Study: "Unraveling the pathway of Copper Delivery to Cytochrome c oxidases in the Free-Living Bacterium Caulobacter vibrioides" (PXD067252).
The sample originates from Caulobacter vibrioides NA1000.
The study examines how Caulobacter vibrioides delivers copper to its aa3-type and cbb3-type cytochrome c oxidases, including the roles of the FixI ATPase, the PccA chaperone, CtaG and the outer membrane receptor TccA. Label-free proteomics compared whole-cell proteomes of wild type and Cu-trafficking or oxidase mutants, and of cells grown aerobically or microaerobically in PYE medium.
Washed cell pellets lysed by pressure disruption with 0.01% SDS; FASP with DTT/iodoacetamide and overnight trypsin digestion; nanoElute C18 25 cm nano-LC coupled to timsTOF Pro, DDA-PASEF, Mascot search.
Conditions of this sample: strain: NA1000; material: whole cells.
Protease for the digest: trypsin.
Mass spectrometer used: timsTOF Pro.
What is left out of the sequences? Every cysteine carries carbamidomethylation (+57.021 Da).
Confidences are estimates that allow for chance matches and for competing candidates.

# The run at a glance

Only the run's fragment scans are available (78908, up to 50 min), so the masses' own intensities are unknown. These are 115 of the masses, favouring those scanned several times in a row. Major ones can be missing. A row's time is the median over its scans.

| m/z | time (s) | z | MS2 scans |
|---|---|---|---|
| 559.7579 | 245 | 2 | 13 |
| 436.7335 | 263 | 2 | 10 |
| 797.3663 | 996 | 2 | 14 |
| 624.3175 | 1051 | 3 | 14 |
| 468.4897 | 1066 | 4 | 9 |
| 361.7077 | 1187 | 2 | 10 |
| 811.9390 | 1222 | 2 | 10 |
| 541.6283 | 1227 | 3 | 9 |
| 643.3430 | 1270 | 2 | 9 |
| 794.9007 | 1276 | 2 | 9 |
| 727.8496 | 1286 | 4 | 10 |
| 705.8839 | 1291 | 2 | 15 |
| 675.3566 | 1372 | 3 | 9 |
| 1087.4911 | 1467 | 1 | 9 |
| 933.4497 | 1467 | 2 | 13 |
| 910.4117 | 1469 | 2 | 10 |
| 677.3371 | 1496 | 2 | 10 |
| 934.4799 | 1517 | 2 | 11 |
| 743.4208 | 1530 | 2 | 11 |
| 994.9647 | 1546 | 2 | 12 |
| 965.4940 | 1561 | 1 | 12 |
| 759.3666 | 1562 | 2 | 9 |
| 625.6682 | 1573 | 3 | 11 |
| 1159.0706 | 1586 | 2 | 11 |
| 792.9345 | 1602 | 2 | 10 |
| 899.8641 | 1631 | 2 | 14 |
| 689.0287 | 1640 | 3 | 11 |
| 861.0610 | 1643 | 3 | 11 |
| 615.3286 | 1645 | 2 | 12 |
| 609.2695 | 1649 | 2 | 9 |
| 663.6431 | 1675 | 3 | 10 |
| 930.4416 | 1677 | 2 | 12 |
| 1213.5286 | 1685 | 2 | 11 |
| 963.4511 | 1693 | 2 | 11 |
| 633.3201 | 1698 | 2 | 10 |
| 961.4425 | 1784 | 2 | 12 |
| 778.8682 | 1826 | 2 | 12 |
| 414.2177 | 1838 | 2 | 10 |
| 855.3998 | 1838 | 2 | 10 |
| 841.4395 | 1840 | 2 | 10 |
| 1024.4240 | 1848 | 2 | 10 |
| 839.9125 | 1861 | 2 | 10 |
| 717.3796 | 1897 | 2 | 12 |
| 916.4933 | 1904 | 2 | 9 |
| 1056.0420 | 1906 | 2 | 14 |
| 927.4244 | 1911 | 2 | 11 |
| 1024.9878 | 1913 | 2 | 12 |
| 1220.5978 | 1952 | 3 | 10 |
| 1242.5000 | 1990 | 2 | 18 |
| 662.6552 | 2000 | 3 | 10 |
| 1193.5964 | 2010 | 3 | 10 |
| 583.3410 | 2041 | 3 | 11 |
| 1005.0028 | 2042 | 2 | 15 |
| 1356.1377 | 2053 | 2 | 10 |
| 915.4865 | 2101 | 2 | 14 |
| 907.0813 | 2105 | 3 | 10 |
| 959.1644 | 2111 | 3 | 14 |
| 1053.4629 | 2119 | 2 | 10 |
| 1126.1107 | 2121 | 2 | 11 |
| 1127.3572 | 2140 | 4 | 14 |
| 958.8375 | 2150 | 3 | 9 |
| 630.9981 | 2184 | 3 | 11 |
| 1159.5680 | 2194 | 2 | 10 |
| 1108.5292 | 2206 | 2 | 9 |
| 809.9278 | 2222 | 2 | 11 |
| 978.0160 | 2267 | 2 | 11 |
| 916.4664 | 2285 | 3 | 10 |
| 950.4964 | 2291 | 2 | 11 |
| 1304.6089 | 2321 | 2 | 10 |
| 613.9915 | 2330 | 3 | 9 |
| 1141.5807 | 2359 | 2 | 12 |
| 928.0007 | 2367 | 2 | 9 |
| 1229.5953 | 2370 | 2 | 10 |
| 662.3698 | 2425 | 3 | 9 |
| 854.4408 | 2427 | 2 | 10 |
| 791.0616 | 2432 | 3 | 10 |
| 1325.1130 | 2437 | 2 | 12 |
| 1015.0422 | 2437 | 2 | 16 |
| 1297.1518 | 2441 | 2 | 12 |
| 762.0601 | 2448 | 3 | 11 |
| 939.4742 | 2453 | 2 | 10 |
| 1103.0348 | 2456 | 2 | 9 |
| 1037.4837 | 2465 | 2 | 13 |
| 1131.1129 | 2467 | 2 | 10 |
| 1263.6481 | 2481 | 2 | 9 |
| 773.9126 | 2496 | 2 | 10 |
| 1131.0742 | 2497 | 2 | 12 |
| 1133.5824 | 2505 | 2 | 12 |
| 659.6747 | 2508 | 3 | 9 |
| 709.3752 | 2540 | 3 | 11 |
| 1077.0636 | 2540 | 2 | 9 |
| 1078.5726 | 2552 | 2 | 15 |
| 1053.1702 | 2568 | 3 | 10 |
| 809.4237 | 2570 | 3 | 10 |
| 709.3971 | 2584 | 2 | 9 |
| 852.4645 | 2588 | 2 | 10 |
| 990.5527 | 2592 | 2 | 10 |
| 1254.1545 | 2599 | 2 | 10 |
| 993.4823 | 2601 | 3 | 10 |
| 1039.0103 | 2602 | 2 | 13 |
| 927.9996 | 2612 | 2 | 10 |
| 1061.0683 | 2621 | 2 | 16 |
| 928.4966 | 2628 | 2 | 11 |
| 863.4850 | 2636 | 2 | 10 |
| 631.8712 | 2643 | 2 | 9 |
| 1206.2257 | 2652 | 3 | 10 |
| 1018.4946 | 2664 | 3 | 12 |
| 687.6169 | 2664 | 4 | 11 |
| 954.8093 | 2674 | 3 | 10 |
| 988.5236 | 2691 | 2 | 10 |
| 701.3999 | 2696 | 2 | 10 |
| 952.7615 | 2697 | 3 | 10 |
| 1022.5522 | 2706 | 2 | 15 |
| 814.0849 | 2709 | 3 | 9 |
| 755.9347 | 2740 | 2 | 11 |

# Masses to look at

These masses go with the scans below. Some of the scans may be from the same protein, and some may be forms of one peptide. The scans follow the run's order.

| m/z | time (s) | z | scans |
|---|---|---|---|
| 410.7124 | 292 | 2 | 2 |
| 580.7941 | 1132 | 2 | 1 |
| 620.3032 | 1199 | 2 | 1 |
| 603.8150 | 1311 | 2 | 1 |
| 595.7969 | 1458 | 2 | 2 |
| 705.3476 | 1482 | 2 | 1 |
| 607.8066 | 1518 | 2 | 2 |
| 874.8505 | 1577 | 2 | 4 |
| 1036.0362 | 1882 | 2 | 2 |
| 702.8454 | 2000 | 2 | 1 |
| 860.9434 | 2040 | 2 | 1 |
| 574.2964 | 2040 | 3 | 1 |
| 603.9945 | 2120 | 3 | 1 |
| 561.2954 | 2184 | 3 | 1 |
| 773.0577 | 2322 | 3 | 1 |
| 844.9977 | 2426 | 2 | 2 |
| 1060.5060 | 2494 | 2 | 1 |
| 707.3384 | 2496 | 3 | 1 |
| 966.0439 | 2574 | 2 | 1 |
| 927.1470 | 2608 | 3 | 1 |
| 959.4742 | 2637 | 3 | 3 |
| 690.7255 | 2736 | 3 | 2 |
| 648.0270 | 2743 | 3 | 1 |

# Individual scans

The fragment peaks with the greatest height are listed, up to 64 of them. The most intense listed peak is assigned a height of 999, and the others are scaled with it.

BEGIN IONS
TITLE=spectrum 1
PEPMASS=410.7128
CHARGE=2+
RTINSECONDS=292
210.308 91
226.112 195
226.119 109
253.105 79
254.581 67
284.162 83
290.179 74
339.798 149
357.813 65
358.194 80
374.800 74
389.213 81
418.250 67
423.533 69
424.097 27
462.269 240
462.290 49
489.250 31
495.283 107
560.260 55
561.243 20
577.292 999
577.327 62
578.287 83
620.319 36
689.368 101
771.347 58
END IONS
Likeliest peptide: none found

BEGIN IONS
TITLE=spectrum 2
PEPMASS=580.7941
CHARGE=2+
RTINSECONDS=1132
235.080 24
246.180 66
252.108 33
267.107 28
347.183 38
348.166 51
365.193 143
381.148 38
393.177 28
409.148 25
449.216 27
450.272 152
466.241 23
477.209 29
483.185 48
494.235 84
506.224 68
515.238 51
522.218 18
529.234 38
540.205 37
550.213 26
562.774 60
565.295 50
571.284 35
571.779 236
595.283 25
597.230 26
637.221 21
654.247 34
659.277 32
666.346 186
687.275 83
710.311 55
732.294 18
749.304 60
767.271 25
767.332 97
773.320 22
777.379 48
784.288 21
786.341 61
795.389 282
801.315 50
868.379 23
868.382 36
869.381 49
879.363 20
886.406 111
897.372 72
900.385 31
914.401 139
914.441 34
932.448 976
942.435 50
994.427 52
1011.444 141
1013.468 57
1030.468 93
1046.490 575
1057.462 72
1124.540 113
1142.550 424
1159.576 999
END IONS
Likeliest peptide: no reliable match
Several fragments fit a peptide of similar m/z: INHETDGFVK, 2+, precursor 580.29. Ions: y2 = 246.180, b3 = 365.193, y4 = 450.272, b4 = 494.235, y5 = 565.295, b5 = 595.283, y6 = 666.346, b6 = 710.311, b7 = 767.332, y7 = 795.389, b8 = 914.401, y8 = 932.448, b9 = 1013.468, y9 = 1046.490

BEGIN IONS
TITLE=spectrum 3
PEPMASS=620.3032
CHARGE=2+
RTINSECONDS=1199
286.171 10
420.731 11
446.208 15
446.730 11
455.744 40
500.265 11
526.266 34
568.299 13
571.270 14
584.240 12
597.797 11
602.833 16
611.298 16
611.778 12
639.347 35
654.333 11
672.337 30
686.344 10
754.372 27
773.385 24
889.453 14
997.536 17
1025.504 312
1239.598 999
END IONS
Likeliest peptide: VDDRDLYSTR
Conf.: very strong
Protein: TonB-dependent receptor (CCNA_03263, A0A0H3CCQ2)
Annotation: y7-H2O 2+ = 446.730, y7 2+ = 455.744, y4 = 526.266, b5-NH3 = 584.240, precursor-H2O 2+ = 611.298, precursor-NH3 2+ = 611.778, y5 = 639.347, y6 = 754.372, y8 = 1025.504, precursor = 1239.598

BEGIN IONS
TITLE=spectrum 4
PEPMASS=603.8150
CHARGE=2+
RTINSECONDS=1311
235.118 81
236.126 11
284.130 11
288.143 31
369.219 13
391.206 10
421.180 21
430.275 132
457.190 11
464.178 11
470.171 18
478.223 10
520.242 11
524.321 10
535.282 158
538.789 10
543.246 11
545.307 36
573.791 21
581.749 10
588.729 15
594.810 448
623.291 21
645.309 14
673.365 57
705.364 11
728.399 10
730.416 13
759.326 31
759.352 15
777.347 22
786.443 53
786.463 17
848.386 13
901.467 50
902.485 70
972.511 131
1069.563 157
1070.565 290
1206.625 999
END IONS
Likeliest peptide: HPADLQDAAIR
Conf.: very strong
Protein: carbonic anhydrase (CCNA_03687, A0A0H3CE14)
Annotation: b2 = 235.118, b3-H2O = 288.143, b4 = 421.180, y4 = 430.275, y10 2+ = 535.282, y5 = 545.307, precursor-H2O 2+ = 594.810, y6 = 673.365, b7 = 777.347, y7 = 786.443, b8 = 848.386, y8 = 901.467, y9 = 972.511, y10 = 1069.563

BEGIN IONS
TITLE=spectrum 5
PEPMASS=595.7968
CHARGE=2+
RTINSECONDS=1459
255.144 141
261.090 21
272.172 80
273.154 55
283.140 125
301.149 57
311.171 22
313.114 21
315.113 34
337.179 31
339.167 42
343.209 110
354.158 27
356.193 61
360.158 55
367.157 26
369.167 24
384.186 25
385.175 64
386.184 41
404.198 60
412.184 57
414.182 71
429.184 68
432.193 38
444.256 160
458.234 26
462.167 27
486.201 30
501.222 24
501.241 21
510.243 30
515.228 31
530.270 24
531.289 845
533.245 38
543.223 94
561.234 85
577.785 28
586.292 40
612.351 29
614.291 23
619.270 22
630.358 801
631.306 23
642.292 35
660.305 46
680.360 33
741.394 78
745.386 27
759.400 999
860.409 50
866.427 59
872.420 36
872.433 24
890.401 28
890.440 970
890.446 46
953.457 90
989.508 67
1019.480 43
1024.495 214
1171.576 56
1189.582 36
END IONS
Likeliest peptide: GGSVMEVSTAPR
Conf.: very strong
Protein: Protein-export membrane protein SecF (secF, A0A0H3C9F6)
Annotation: y2-NH3 = 255.144, int ME = 261.090, y2 = 272.172, a4 = 273.154, b4-H2O = 283.140, b4 = 301.149, y3 = 343.209, int VME = 360.158, a5 = 404.198, b5-H2O = 414.182, b5 = 432.193, y4 = 444.256, y5 = 531.289, b6-H2O = 543.223, b6 = 561.234, y6-H2O = 612.351, y6 = 630.358, b7-H2O = 642.292, b7 = 660.305, y7-H2O = 741.394, y7 = 759.400, y8-H2O = 872.433, y8 = 890.440, y9 = 989.508

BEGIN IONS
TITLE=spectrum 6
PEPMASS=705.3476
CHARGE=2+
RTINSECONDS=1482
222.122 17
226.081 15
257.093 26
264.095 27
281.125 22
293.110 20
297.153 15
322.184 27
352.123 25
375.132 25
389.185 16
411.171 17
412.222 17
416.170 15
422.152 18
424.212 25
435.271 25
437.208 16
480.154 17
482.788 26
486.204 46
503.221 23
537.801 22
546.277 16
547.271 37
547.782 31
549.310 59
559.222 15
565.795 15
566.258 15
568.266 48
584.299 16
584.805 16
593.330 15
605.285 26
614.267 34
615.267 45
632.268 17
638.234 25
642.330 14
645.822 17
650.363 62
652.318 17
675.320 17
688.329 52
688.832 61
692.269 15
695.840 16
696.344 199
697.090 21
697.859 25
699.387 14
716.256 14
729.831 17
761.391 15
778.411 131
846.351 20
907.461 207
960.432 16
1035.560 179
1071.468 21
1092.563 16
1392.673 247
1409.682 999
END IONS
Likeliest peptide: ENMKEQTNIFR
Conf.: very strong
Protein: Ferritin-like superfamily protein (CCNA_03593, A0A0H3CDI1)
Annotation: b2-H2O = 226.081, y2 = 322.184, b3 = 375.132, int MKE = 389.185, y3 = 435.271, b4-NH3 = 486.204, b4 = 503.221, y4 = 549.310, b5-H2O = 614.267, b5 = 632.268, y5 = 650.363, precursor-H2O 2+ = 696.344, y6-NH3 = 761.391, y6 = 778.411, y7 = 907.461, y8 = 1035.560, b9-NH3 = 1071.468, precursor = 1409.682

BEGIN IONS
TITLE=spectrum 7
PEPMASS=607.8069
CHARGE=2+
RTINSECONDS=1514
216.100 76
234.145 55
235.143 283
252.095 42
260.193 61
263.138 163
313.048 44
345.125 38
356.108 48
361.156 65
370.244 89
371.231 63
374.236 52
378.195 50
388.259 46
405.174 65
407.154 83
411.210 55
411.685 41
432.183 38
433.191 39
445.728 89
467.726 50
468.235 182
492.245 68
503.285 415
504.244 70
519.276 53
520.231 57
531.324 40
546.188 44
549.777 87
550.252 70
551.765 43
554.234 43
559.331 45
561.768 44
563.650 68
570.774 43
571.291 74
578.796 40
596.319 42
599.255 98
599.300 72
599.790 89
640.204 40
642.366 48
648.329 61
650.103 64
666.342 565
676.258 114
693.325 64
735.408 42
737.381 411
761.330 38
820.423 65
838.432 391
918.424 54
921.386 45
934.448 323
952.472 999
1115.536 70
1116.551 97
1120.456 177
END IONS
Likeliest peptide: VYNTAYDQLK
Conf.: very strong
Protein: TonB-dependent receptor (CCNA_03263, A0A0H3CCQ2)
Annotation: a2 = 235.143, y2 = 260.193, b2 = 263.138, y3-H2O = 370.244, y3-NH3 = 371.231, y3 = 388.259, int YDQ = 407.154, y7-NH3 2+ = 411.210, y8-H2O 2+ = 467.726, y8-NH3 2+ = 468.235, y4 = 503.285, precursor-NH3 2+ = 599.300, y5-H2O = 648.329, y5 = 666.342, y6 = 737.381, y7-H2O = 820.423, y7 = 838.432, y8-H2O = 934.448, y8 = 952.472, y9 = 1115.536

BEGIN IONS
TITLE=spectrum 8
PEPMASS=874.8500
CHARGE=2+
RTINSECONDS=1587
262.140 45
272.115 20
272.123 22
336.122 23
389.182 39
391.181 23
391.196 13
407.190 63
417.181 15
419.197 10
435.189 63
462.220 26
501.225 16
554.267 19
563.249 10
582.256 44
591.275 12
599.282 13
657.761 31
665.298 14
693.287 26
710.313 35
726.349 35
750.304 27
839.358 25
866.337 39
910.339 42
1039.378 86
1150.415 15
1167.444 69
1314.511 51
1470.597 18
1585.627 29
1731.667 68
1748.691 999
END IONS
Likeliest peptide: unassigned

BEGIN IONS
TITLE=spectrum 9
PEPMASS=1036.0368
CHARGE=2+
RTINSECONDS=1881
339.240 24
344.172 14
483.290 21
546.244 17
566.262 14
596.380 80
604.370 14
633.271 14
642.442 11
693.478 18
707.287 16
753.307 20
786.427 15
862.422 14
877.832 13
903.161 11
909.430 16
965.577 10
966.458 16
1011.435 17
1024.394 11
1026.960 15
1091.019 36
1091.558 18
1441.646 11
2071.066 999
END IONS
Likeliest peptide: SGKPIIGIAQTGSDISPCNR
Conf.: weak
Next best: SGKPIIGIAQTGSDLSPCNR, weak
I/L variants: identical fragment masses.
Protein: D-xylonate dehydratase (xylD, Q9A9Z2)
Annotation, taking the likeliest candidate: b5 = 483.290, y4 = 546.244, b6 = 596.380, y5 = 633.271, b10 = 965.577, precursor = 2071.066

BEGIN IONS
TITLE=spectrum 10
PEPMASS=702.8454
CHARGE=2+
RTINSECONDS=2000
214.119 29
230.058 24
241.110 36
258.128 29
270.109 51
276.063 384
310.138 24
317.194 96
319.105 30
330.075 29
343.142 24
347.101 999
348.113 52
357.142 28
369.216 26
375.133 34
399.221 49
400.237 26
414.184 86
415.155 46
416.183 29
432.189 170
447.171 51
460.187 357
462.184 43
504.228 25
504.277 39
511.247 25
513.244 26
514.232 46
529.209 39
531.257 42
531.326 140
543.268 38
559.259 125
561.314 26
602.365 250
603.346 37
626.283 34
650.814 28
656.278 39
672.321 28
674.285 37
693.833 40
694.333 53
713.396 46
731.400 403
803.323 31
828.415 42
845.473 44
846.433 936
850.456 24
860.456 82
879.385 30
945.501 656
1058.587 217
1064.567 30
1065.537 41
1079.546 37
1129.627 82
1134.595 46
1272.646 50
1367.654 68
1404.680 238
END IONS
Likeliest peptide: CDALVDEATIAAR
Conf.: very strong
Protein: D-xylonate dehydratase (xylD, Q9A9Z2)
Annotation: b2 = 276.063, y3 = 317.194, a3 = 319.105, b3 = 347.101, a4 = 432.189, b4 = 460.187, a5 = 531.257, y5 = 531.326, b5 = 559.259, y6 = 602.365, b6-H2O = 656.278, b6 = 674.285, precursor-H2O 2+ = 693.833, precursor-NH3 2+ = 694.333, y7-H2O = 713.396, y7 = 731.400, b7 = 803.323, y8-H2O = 828.415, y8 = 846.433, y9 = 945.501, y10 = 1058.587, y11 = 1129.627, precursor = 1404.680

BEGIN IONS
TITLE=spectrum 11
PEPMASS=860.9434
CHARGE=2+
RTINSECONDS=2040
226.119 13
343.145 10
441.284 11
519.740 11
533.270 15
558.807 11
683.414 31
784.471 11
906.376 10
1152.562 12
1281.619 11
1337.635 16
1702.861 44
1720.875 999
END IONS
Likeliest peptide: KLAAGEITEEEFIDR
Conf.: strong
Protein: D-xylonate dehydratase (xylD, Q9A9Z2)
Annotation: b5 = 441.284, y8 2+ = 519.740, y4-NH3 = 533.270, b7 = 683.414, b8 = 784.471, y11 = 1337.635

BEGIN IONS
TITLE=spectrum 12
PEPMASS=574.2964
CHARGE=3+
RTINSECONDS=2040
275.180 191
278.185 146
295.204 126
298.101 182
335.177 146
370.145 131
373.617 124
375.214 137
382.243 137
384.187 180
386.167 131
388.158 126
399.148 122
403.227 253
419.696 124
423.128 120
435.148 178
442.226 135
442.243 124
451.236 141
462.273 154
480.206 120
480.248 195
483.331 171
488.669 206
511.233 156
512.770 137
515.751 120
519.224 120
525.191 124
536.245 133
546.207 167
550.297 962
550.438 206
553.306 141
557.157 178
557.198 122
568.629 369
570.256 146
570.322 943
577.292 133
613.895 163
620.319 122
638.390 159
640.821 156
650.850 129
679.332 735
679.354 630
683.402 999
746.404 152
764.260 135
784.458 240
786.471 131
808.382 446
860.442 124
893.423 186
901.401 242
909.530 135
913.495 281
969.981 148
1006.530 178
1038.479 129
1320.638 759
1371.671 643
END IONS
Likeliest peptide: KLAAGEITEEEFIDR
Conf.: very strong
Protein: D-xylonate dehydratase (xylD, Q9A9Z2)
Annotation: y3 = 403.227, y8-NH3 2+ = 511.233, b10-H2O 2+ = 512.770, y4 = 550.297, b6-NH3 = 553.306, precursor-NH3 3+ = 568.629, b6 = 570.322, b11-H2O 2+ = 577.292, y5 = 679.332, b7 = 683.402, b8 = 784.458, y6 = 808.382, b9 = 913.495, y8 = 1038.479

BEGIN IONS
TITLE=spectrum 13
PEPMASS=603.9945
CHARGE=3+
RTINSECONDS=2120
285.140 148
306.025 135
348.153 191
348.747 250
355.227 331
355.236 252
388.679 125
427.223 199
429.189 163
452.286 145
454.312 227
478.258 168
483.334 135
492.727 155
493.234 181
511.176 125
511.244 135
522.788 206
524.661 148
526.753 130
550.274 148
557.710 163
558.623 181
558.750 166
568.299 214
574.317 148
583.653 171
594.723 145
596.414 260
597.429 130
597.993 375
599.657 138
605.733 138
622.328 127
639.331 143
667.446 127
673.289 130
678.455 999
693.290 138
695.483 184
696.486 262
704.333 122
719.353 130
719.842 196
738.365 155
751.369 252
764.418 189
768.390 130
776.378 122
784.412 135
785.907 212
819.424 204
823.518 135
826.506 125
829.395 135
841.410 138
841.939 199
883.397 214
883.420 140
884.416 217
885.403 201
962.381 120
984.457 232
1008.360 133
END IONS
Likeliest peptide: KLLQLVMTDEAFHHK
Conf.: very strong
Protein: Ferritin-like superfamily protein (CCNA_03593, A0A0H3CDI1)
Annotation: int EAF = 348.153, int LLQ = 355.236, b4 = 483.334, y8 2+ = 492.727, int AFHH = 493.234, y4 = 568.299, b5 = 596.414, precursor-H2O 3+ = 597.993, y5 = 639.331, b6-NH3 = 678.455, b6 = 695.483, y12-H2O 2+ = 719.353, y12-NH3 2+ = 719.842, y6 = 768.390, y13-NH3 2+ = 776.378, b7 = 826.506, y7 = 883.397, y8 = 984.457

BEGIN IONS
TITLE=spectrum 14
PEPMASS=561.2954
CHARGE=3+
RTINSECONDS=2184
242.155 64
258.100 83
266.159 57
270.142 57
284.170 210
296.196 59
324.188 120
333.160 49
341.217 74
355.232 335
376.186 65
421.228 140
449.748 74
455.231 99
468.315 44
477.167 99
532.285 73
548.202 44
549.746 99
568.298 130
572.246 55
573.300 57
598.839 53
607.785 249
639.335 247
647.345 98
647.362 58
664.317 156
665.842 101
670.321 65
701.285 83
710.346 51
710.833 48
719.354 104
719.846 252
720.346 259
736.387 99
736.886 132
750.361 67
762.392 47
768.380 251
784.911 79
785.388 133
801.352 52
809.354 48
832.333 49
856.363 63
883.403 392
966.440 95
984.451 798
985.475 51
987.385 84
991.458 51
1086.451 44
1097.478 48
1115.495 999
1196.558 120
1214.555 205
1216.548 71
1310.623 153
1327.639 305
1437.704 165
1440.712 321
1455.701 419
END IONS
Compared with scan 13, this peptide measures about 128.10 Da lighter. Shared peaks include that scan's y4, y5, y6, y7 and y8. Moved by the same mass: scan 13's b4 to 355.232 (b3 here), b5 to 468.315 (b4 here).
Likeliest peptide: LLQLVMTDEAFHHK
Conf.: very strong
Protein: Ferritin-like superfamily protein (CCNA_03593, A0A0H3CDI1)
Annotation: y2-H2O = 266.159, y2 = 284.170, int QLV = 341.217, b3 = 355.232, y3 = 421.228, b4 = 468.315, int MTDE = 477.167, y4 = 568.298, y10 2+ = 607.785, y5 = 639.335, y11 2+ = 664.317, y12-H2O 2+ = 719.354, y12-NH3 2+ = 719.846, y12-NH3 2+ iso1 = 720.346, y6-H2O = 750.361, y6 = 768.380, y7 = 883.403, y8-H2O = 966.440, y8 = 984.451, y9-H2O = 1097.478, y9 = 1115.495, y10-H2O = 1196.558, y10 = 1214.555, y11-NH3 = 1310.623, y11 = 1327.639, y12-H2O = 1437.704, y12 = 1455.701

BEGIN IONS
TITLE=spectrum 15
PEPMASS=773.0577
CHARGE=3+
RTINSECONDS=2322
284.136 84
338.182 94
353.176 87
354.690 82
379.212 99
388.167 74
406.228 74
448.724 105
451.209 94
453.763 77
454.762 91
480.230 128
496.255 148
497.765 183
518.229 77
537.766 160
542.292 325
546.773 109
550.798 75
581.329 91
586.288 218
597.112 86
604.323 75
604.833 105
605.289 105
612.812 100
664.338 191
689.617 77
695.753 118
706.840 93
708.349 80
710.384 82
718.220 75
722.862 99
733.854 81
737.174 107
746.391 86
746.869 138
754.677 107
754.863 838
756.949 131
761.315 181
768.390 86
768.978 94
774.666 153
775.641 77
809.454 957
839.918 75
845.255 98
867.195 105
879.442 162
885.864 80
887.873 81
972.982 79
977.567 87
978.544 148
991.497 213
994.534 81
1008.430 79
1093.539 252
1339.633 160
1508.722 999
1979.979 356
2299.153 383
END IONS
Likeliest peptide: KQDGIPAVPATM[Oxidation]TPWQEIYR
Conf.: strong
Protein: D-xylonate dehydratase (xylD, Q9A9Z2)
Annotation: y2 = 338.182, y5 2+ = 354.690, b9 2+ = 453.763, y7 2+ = 496.255, int PATM[Oxidation]T = 518.229, y8-H2O 2+ = 537.766, b5 = 542.292, y8 2+ = 546.773, b7 = 710.384, y12-CH4SO 2+ = 722.862, y12 2+ = 754.863, b8 = 809.454, y14 2+ = 839.918, y15-H2O 2+ = 879.442, y7 = 991.497, y12 = 1508.722, b18 = 1979.979

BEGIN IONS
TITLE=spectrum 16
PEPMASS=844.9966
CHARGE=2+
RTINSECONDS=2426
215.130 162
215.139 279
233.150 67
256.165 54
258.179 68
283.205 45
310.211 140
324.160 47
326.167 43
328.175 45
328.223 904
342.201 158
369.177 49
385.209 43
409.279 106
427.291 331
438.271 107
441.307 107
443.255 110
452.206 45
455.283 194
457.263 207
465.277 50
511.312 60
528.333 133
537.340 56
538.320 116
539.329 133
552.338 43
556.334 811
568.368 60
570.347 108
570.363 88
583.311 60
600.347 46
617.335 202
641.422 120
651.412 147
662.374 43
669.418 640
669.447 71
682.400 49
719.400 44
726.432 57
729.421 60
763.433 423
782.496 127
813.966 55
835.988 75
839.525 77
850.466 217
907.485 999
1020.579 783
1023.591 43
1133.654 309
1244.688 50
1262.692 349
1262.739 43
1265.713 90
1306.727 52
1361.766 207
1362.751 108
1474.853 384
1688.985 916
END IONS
Likeliest peptide: TLLVEIIGSPEVYKK
Conf.: very strong
Protein: Ferritin-like superfamily protein (CCNA_03593, A0A0H3CDI1)
Annotation: b2 = 215.139, y2-NH3 = 258.179, b3-H2O = 310.211, b3 = 328.223, int LVE = 342.201, b4-H2O = 409.279, b4 = 427.291, y3 = 438.271, int LLVE = 455.283, y4 = 537.340, b5-H2O = 538.320, b5 = 556.334, a6 = 641.422, b6-H2O = 651.412, b6 = 669.418, y13-NH3 2+ = 729.421, y6 = 763.433, b7 = 782.496, precursor-H2O 2+ = 835.988, b8 = 839.525, y7 = 850.466, y8 = 907.485, y9 = 1020.579, y10 = 1133.654, y11-H2O = 1244.688, y11 = 1262.692, y12 = 1361.766, y13 = 1474.853, precursor = 1688.985

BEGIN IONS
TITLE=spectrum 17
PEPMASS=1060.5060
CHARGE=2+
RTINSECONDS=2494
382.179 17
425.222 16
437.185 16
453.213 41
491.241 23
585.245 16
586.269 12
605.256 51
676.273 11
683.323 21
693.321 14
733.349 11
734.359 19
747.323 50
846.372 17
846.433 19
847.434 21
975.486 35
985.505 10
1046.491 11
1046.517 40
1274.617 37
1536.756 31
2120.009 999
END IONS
Likeliest peptide: AFYAMYVDLAELKDEGER
Conf.: very strong
Protein: Ferritin-like superfamily protein (CCNA_03593, A0A0H3CDI1)
Annotation: b3 = 382.179, a4 = 425.222, b4 = 453.213, y5 = 605.256, y6 = 733.349, b6 = 747.323, b7 = 846.372, y7 = 846.433, y8 = 975.486, y9 = 1046.517, y11 = 1274.617, y13 = 1536.756, precursor = 2120.009

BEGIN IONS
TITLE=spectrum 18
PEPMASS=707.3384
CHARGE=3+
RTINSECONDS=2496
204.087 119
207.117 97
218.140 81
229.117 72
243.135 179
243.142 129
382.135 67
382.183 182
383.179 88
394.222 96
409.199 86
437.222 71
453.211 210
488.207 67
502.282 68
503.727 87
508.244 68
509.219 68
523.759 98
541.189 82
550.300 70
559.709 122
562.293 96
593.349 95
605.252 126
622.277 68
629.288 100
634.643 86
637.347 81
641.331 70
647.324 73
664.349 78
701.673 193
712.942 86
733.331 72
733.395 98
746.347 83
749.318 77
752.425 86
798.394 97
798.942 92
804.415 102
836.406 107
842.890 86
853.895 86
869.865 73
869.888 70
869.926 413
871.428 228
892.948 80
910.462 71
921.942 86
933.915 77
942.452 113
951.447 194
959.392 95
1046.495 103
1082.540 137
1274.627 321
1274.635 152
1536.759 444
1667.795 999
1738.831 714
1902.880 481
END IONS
The same neutral mass as scan 17, in a different charge state and at about the same time. Recurring here: that scan's b3, b4, y5, y9, y11 and y13.
Likeliest peptide: AFYAMYVDLAELKDEGER
Conf.: strong
Protein: Ferritin-like superfamily protein (CCNA_03593, A0A0H3CDI1)
Annotation: int DL = 229.117, int EL = 243.135, b3 = 382.183, b4 = 453.211, y9 2+ = 523.759, y5 = 605.252, precursor-NH3 3+ = 701.673, y15 2+ = 869.926, b15-H2O 2+ = 871.428, y16-H2O 2+ = 942.452, y16 2+ = 951.447, y9 = 1046.495, y11 = 1274.627, y13 = 1536.759, y14 = 1667.795, y15 = 1738.831

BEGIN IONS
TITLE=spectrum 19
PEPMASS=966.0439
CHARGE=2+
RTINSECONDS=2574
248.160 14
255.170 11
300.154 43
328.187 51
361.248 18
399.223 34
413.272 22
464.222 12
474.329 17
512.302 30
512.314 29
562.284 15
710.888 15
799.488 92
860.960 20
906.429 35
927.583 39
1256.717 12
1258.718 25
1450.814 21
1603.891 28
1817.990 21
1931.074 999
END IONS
Likeliest peptide: IVDLAYDDVKPLDILTK
Conf.: very strong
Protein: D-xylonate dehydratase (xylD, Q9A9Z2)
Annotation: y2 = 248.160, int DLA = 300.154, b3 = 328.187, y3 = 361.248, int VDLA = 399.223, y4 = 474.329, b5 = 512.314, y7 = 799.488, y8 = 927.583, y11 = 1256.717, y14 = 1603.891, y16 = 1817.990, precursor = 1931.074

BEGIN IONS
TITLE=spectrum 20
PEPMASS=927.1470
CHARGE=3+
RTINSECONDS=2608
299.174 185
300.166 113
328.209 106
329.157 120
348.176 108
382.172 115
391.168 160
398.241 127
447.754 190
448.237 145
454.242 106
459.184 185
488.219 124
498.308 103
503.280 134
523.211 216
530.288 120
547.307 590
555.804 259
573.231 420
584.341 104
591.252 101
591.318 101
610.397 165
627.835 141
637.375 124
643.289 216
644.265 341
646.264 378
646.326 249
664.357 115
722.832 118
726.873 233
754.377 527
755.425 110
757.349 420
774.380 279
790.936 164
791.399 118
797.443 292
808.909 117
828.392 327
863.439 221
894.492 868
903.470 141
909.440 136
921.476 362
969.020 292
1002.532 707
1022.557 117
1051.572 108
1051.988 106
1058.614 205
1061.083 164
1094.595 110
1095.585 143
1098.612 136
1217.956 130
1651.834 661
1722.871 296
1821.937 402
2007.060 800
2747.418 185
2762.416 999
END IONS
Likeliest peptide: QAFENAIALVAAAGGSTNAQPHIVAMAR
Conf.: strong
Protein: D-xylonate dehydratase (xylD, Q9A9Z2)
Annotation: int NAI = 299.174, b3-H2O = 329.157, y8 2+ = 447.754, y4 = 448.237, b4-NH3 = 459.184, y5 = 547.307, b5-NH3 = 573.231, b6-H2O = 643.289, b6-NH3 = 644.265, y12-NH3 2+ = 646.326, y14 2+ = 726.873, b7-NH3 = 757.349, b7 = 774.380, y7 = 797.443, b8-NH3 = 828.392, y8 = 894.492, precursor-NH3 3+ = 921.476, y9 = 1022.557, y22-NH3 2+ = 1051.572, y23 2+ = 1095.585, y17 = 1651.834, y18 = 1722.871, y19 = 1821.937

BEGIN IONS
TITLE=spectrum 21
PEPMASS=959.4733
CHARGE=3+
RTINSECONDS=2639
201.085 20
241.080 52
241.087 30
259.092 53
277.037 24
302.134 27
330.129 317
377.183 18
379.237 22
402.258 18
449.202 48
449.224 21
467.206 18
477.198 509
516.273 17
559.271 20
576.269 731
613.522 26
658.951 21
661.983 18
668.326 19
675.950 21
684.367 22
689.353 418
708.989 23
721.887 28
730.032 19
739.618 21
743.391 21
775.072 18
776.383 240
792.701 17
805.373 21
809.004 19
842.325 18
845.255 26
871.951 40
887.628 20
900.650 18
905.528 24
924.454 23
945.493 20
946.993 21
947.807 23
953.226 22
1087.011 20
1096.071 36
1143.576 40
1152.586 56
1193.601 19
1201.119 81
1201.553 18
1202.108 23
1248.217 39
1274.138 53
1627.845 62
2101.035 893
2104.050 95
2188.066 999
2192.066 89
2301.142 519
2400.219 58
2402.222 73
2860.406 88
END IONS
Likeliest peptide: [Acetyl]-SEAFVLSPDFNPAETSSGVRPLATADR
Conf.: strong
Protein: Ferrous iron transport protein A (CCNA_00748, A0A0H3C4I3)
Annotation: int EA = 201.085, b2-H2O = 241.080, b2 = 259.092, a3 = 302.134, b3 = 330.129, a4 = 449.202, b4 = 477.198, b5 = 576.269, b6 = 689.353, b7 = 776.383, y24 2+ = 1274.138, y16 = 1627.845, y20 = 2101.035, y21 = 2188.066, y22 = 2301.142, y23 = 2400.219

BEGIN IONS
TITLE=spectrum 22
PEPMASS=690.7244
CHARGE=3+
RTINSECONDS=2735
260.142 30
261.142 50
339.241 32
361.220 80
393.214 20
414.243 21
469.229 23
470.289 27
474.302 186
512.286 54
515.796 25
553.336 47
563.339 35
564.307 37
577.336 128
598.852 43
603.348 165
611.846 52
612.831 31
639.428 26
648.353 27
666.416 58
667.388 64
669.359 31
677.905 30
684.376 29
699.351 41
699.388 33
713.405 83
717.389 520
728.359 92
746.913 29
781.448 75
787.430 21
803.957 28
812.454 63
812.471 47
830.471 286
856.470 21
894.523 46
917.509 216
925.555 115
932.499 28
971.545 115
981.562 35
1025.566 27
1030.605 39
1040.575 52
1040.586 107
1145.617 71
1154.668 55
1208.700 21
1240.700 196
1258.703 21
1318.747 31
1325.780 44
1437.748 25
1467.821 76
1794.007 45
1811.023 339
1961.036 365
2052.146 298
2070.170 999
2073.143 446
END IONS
Likeliest peptide: KMPLKDVIDLSINEIVSR
Conf.: very strong
Protein: Protein-export membrane protein SecF (secF, A0A0H3C9F6)
Annotation: b2 = 260.142, int PLK = 339.241, y3 = 361.220, y4 = 474.302, b9-NH3 2+ = 512.286, y9 2+ = 515.796, int PLKDV = 553.336, y10-H2O 2+ = 564.307, b10 2+ = 577.336, y5 = 603.348, b11-H2O 2+ = 611.846, int PLKDVI = 666.416, y6-H2O = 699.388, b6 = 713.405, y6 = 717.389, y7-H2O = 812.454, b7 = 812.471, y7 = 830.471, y8 = 917.509, b8 = 925.555, y17 2+ = 971.545, y9 = 1030.605, b9 = 1040.586, y10 = 1145.617, b11 = 1240.700, y11 = 1258.703, b13 = 1467.821, y16-NH3 = 1794.007, y16 = 1811.023, precursor = 2070.170

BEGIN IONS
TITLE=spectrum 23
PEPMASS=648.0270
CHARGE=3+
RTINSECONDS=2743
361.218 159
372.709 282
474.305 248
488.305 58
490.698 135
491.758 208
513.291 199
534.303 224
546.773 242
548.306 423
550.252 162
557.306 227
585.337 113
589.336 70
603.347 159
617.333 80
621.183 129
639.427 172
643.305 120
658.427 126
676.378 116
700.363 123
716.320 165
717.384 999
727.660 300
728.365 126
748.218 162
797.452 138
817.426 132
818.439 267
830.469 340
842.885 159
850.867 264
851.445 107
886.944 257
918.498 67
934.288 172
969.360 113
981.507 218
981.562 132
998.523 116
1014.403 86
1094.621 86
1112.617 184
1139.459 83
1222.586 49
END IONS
Against scan 22, the neutral mass is about 128.09 Da lighter. Shared peaks include that scan's y3, y4, y5, y6 and y7. Shifted by that mass, divided by the ion's charge: scan 22's b8 to 797.452 (b7 here), b10 2+ to 513.291 (b9 2+ here), b11 to 1112.617 (b10 here).
Likeliest peptide: MPLKDVIDLSINEIVSR
Conf.: strong
Protein: Protein-export membrane protein SecF (secF, A0A0H3C9F6)
Annotation: y3 = 361.218, y4 = 474.305, b9 2+ = 513.291, y14 3+ = 534.303, y5-H2O = 585.337, y5 = 603.347, y6-NH3 = 700.363, y6 = 717.384, b7 = 797.452, y7 = 830.469, b10 = 1112.617

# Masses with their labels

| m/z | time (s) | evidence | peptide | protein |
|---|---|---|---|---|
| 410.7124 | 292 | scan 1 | no label | - |
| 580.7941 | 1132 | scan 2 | no label | - |
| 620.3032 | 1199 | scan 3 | VDDRDLYSTR | TonB-dependent receptor (A0A0H3CCQ2) |
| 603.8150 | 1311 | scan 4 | HPADLQDAAIR | carbonic anhydrase (A0A0H3CE14) |
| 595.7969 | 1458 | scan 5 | GGSVMEVSTAPR | secF |
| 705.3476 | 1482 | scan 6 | ENMKEQTNIFR | Ferritin-like superfamily protein (A0A0H3CDI1) |
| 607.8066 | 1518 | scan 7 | VYNTAYDQLK | TonB-dependent receptor (A0A0H3CCQ2) |
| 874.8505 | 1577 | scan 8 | no label | - |
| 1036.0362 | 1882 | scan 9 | SGKPIIGIAQTGSDISPCNR (I or L uncertain) | xylD |
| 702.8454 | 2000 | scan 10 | CDALVDEATIAAR | xylD |
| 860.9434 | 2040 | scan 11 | KLAAGEITEEEFIDR | xylD |
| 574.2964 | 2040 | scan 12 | KLAAGEITEEEFIDR | xylD |
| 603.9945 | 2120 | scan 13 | KLLQLVMTDEAFHHK | Ferritin-like superfamily protein (A0A0H3CDI1) |
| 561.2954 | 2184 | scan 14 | LLQLVMTDEAFHHK | Ferritin-like superfamily protein (A0A0H3CDI1) |
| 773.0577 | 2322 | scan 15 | KQDGIPAVPATM[Oxidation]TPWQEIYR | xylD |
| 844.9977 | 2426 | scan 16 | TLLVEIIGSPEVYKK | Ferritin-like superfamily protein (A0A0H3CDI1) |
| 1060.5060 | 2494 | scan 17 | AFYAMYVDLAELKDEGER | Ferritin-like superfamily protein (A0A0H3CDI1) |
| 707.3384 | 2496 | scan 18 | AFYAMYVDLAELKDEGER | Ferritin-like superfamily protein (A0A0H3CDI1) |
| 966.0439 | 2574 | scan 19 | IVDLAYDDVKPLDILTK | xylD |
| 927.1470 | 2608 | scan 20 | QAFENAIALVAAAGGSTNAQPHIVAMAR | xylD |
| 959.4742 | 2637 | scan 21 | [Acetyl]-SEAFVLSPDFNPAETSSGVRPLATADR | Ferrous iron transport protein A (A0A0H3C4I3) |
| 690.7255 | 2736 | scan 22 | KMPLKDVIDLSINEIVSR | secF |
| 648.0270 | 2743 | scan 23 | MPLKDVIDLSINEIVSR | secF |

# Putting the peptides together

- Scans 3 and 7: 2 peptides of TonB-dependent receptor (CCNA_03263, A0A0H3CCQ2). These scans cover residues 223-232 and 863-872 of its 937 residues.
- Scans 5, 22 and 23: 3 peptides of Protein-export membrane protein SecF (secF, A0A0H3C9F6). These scans cover residues 56-67 and 232-249 of its 321 residues.
- Scans 6, 13, 14, 16, 17 and 18: 5 peptides of Ferritin-like superfamily protein (CCNA_03593, A0A0H3CDI1). These scans cover residues 169-183, 213-227, 298-308 and 326-343 of its 375 residues.
- Scans 9, 10, 11, 12, 15, 19 and 20: 6 peptides of D-xylonate dehydratase (xylD, Q9A9Z2). These scans cover residues 47-66, 180-194, 249-293 and 533-565 of its 595 residues.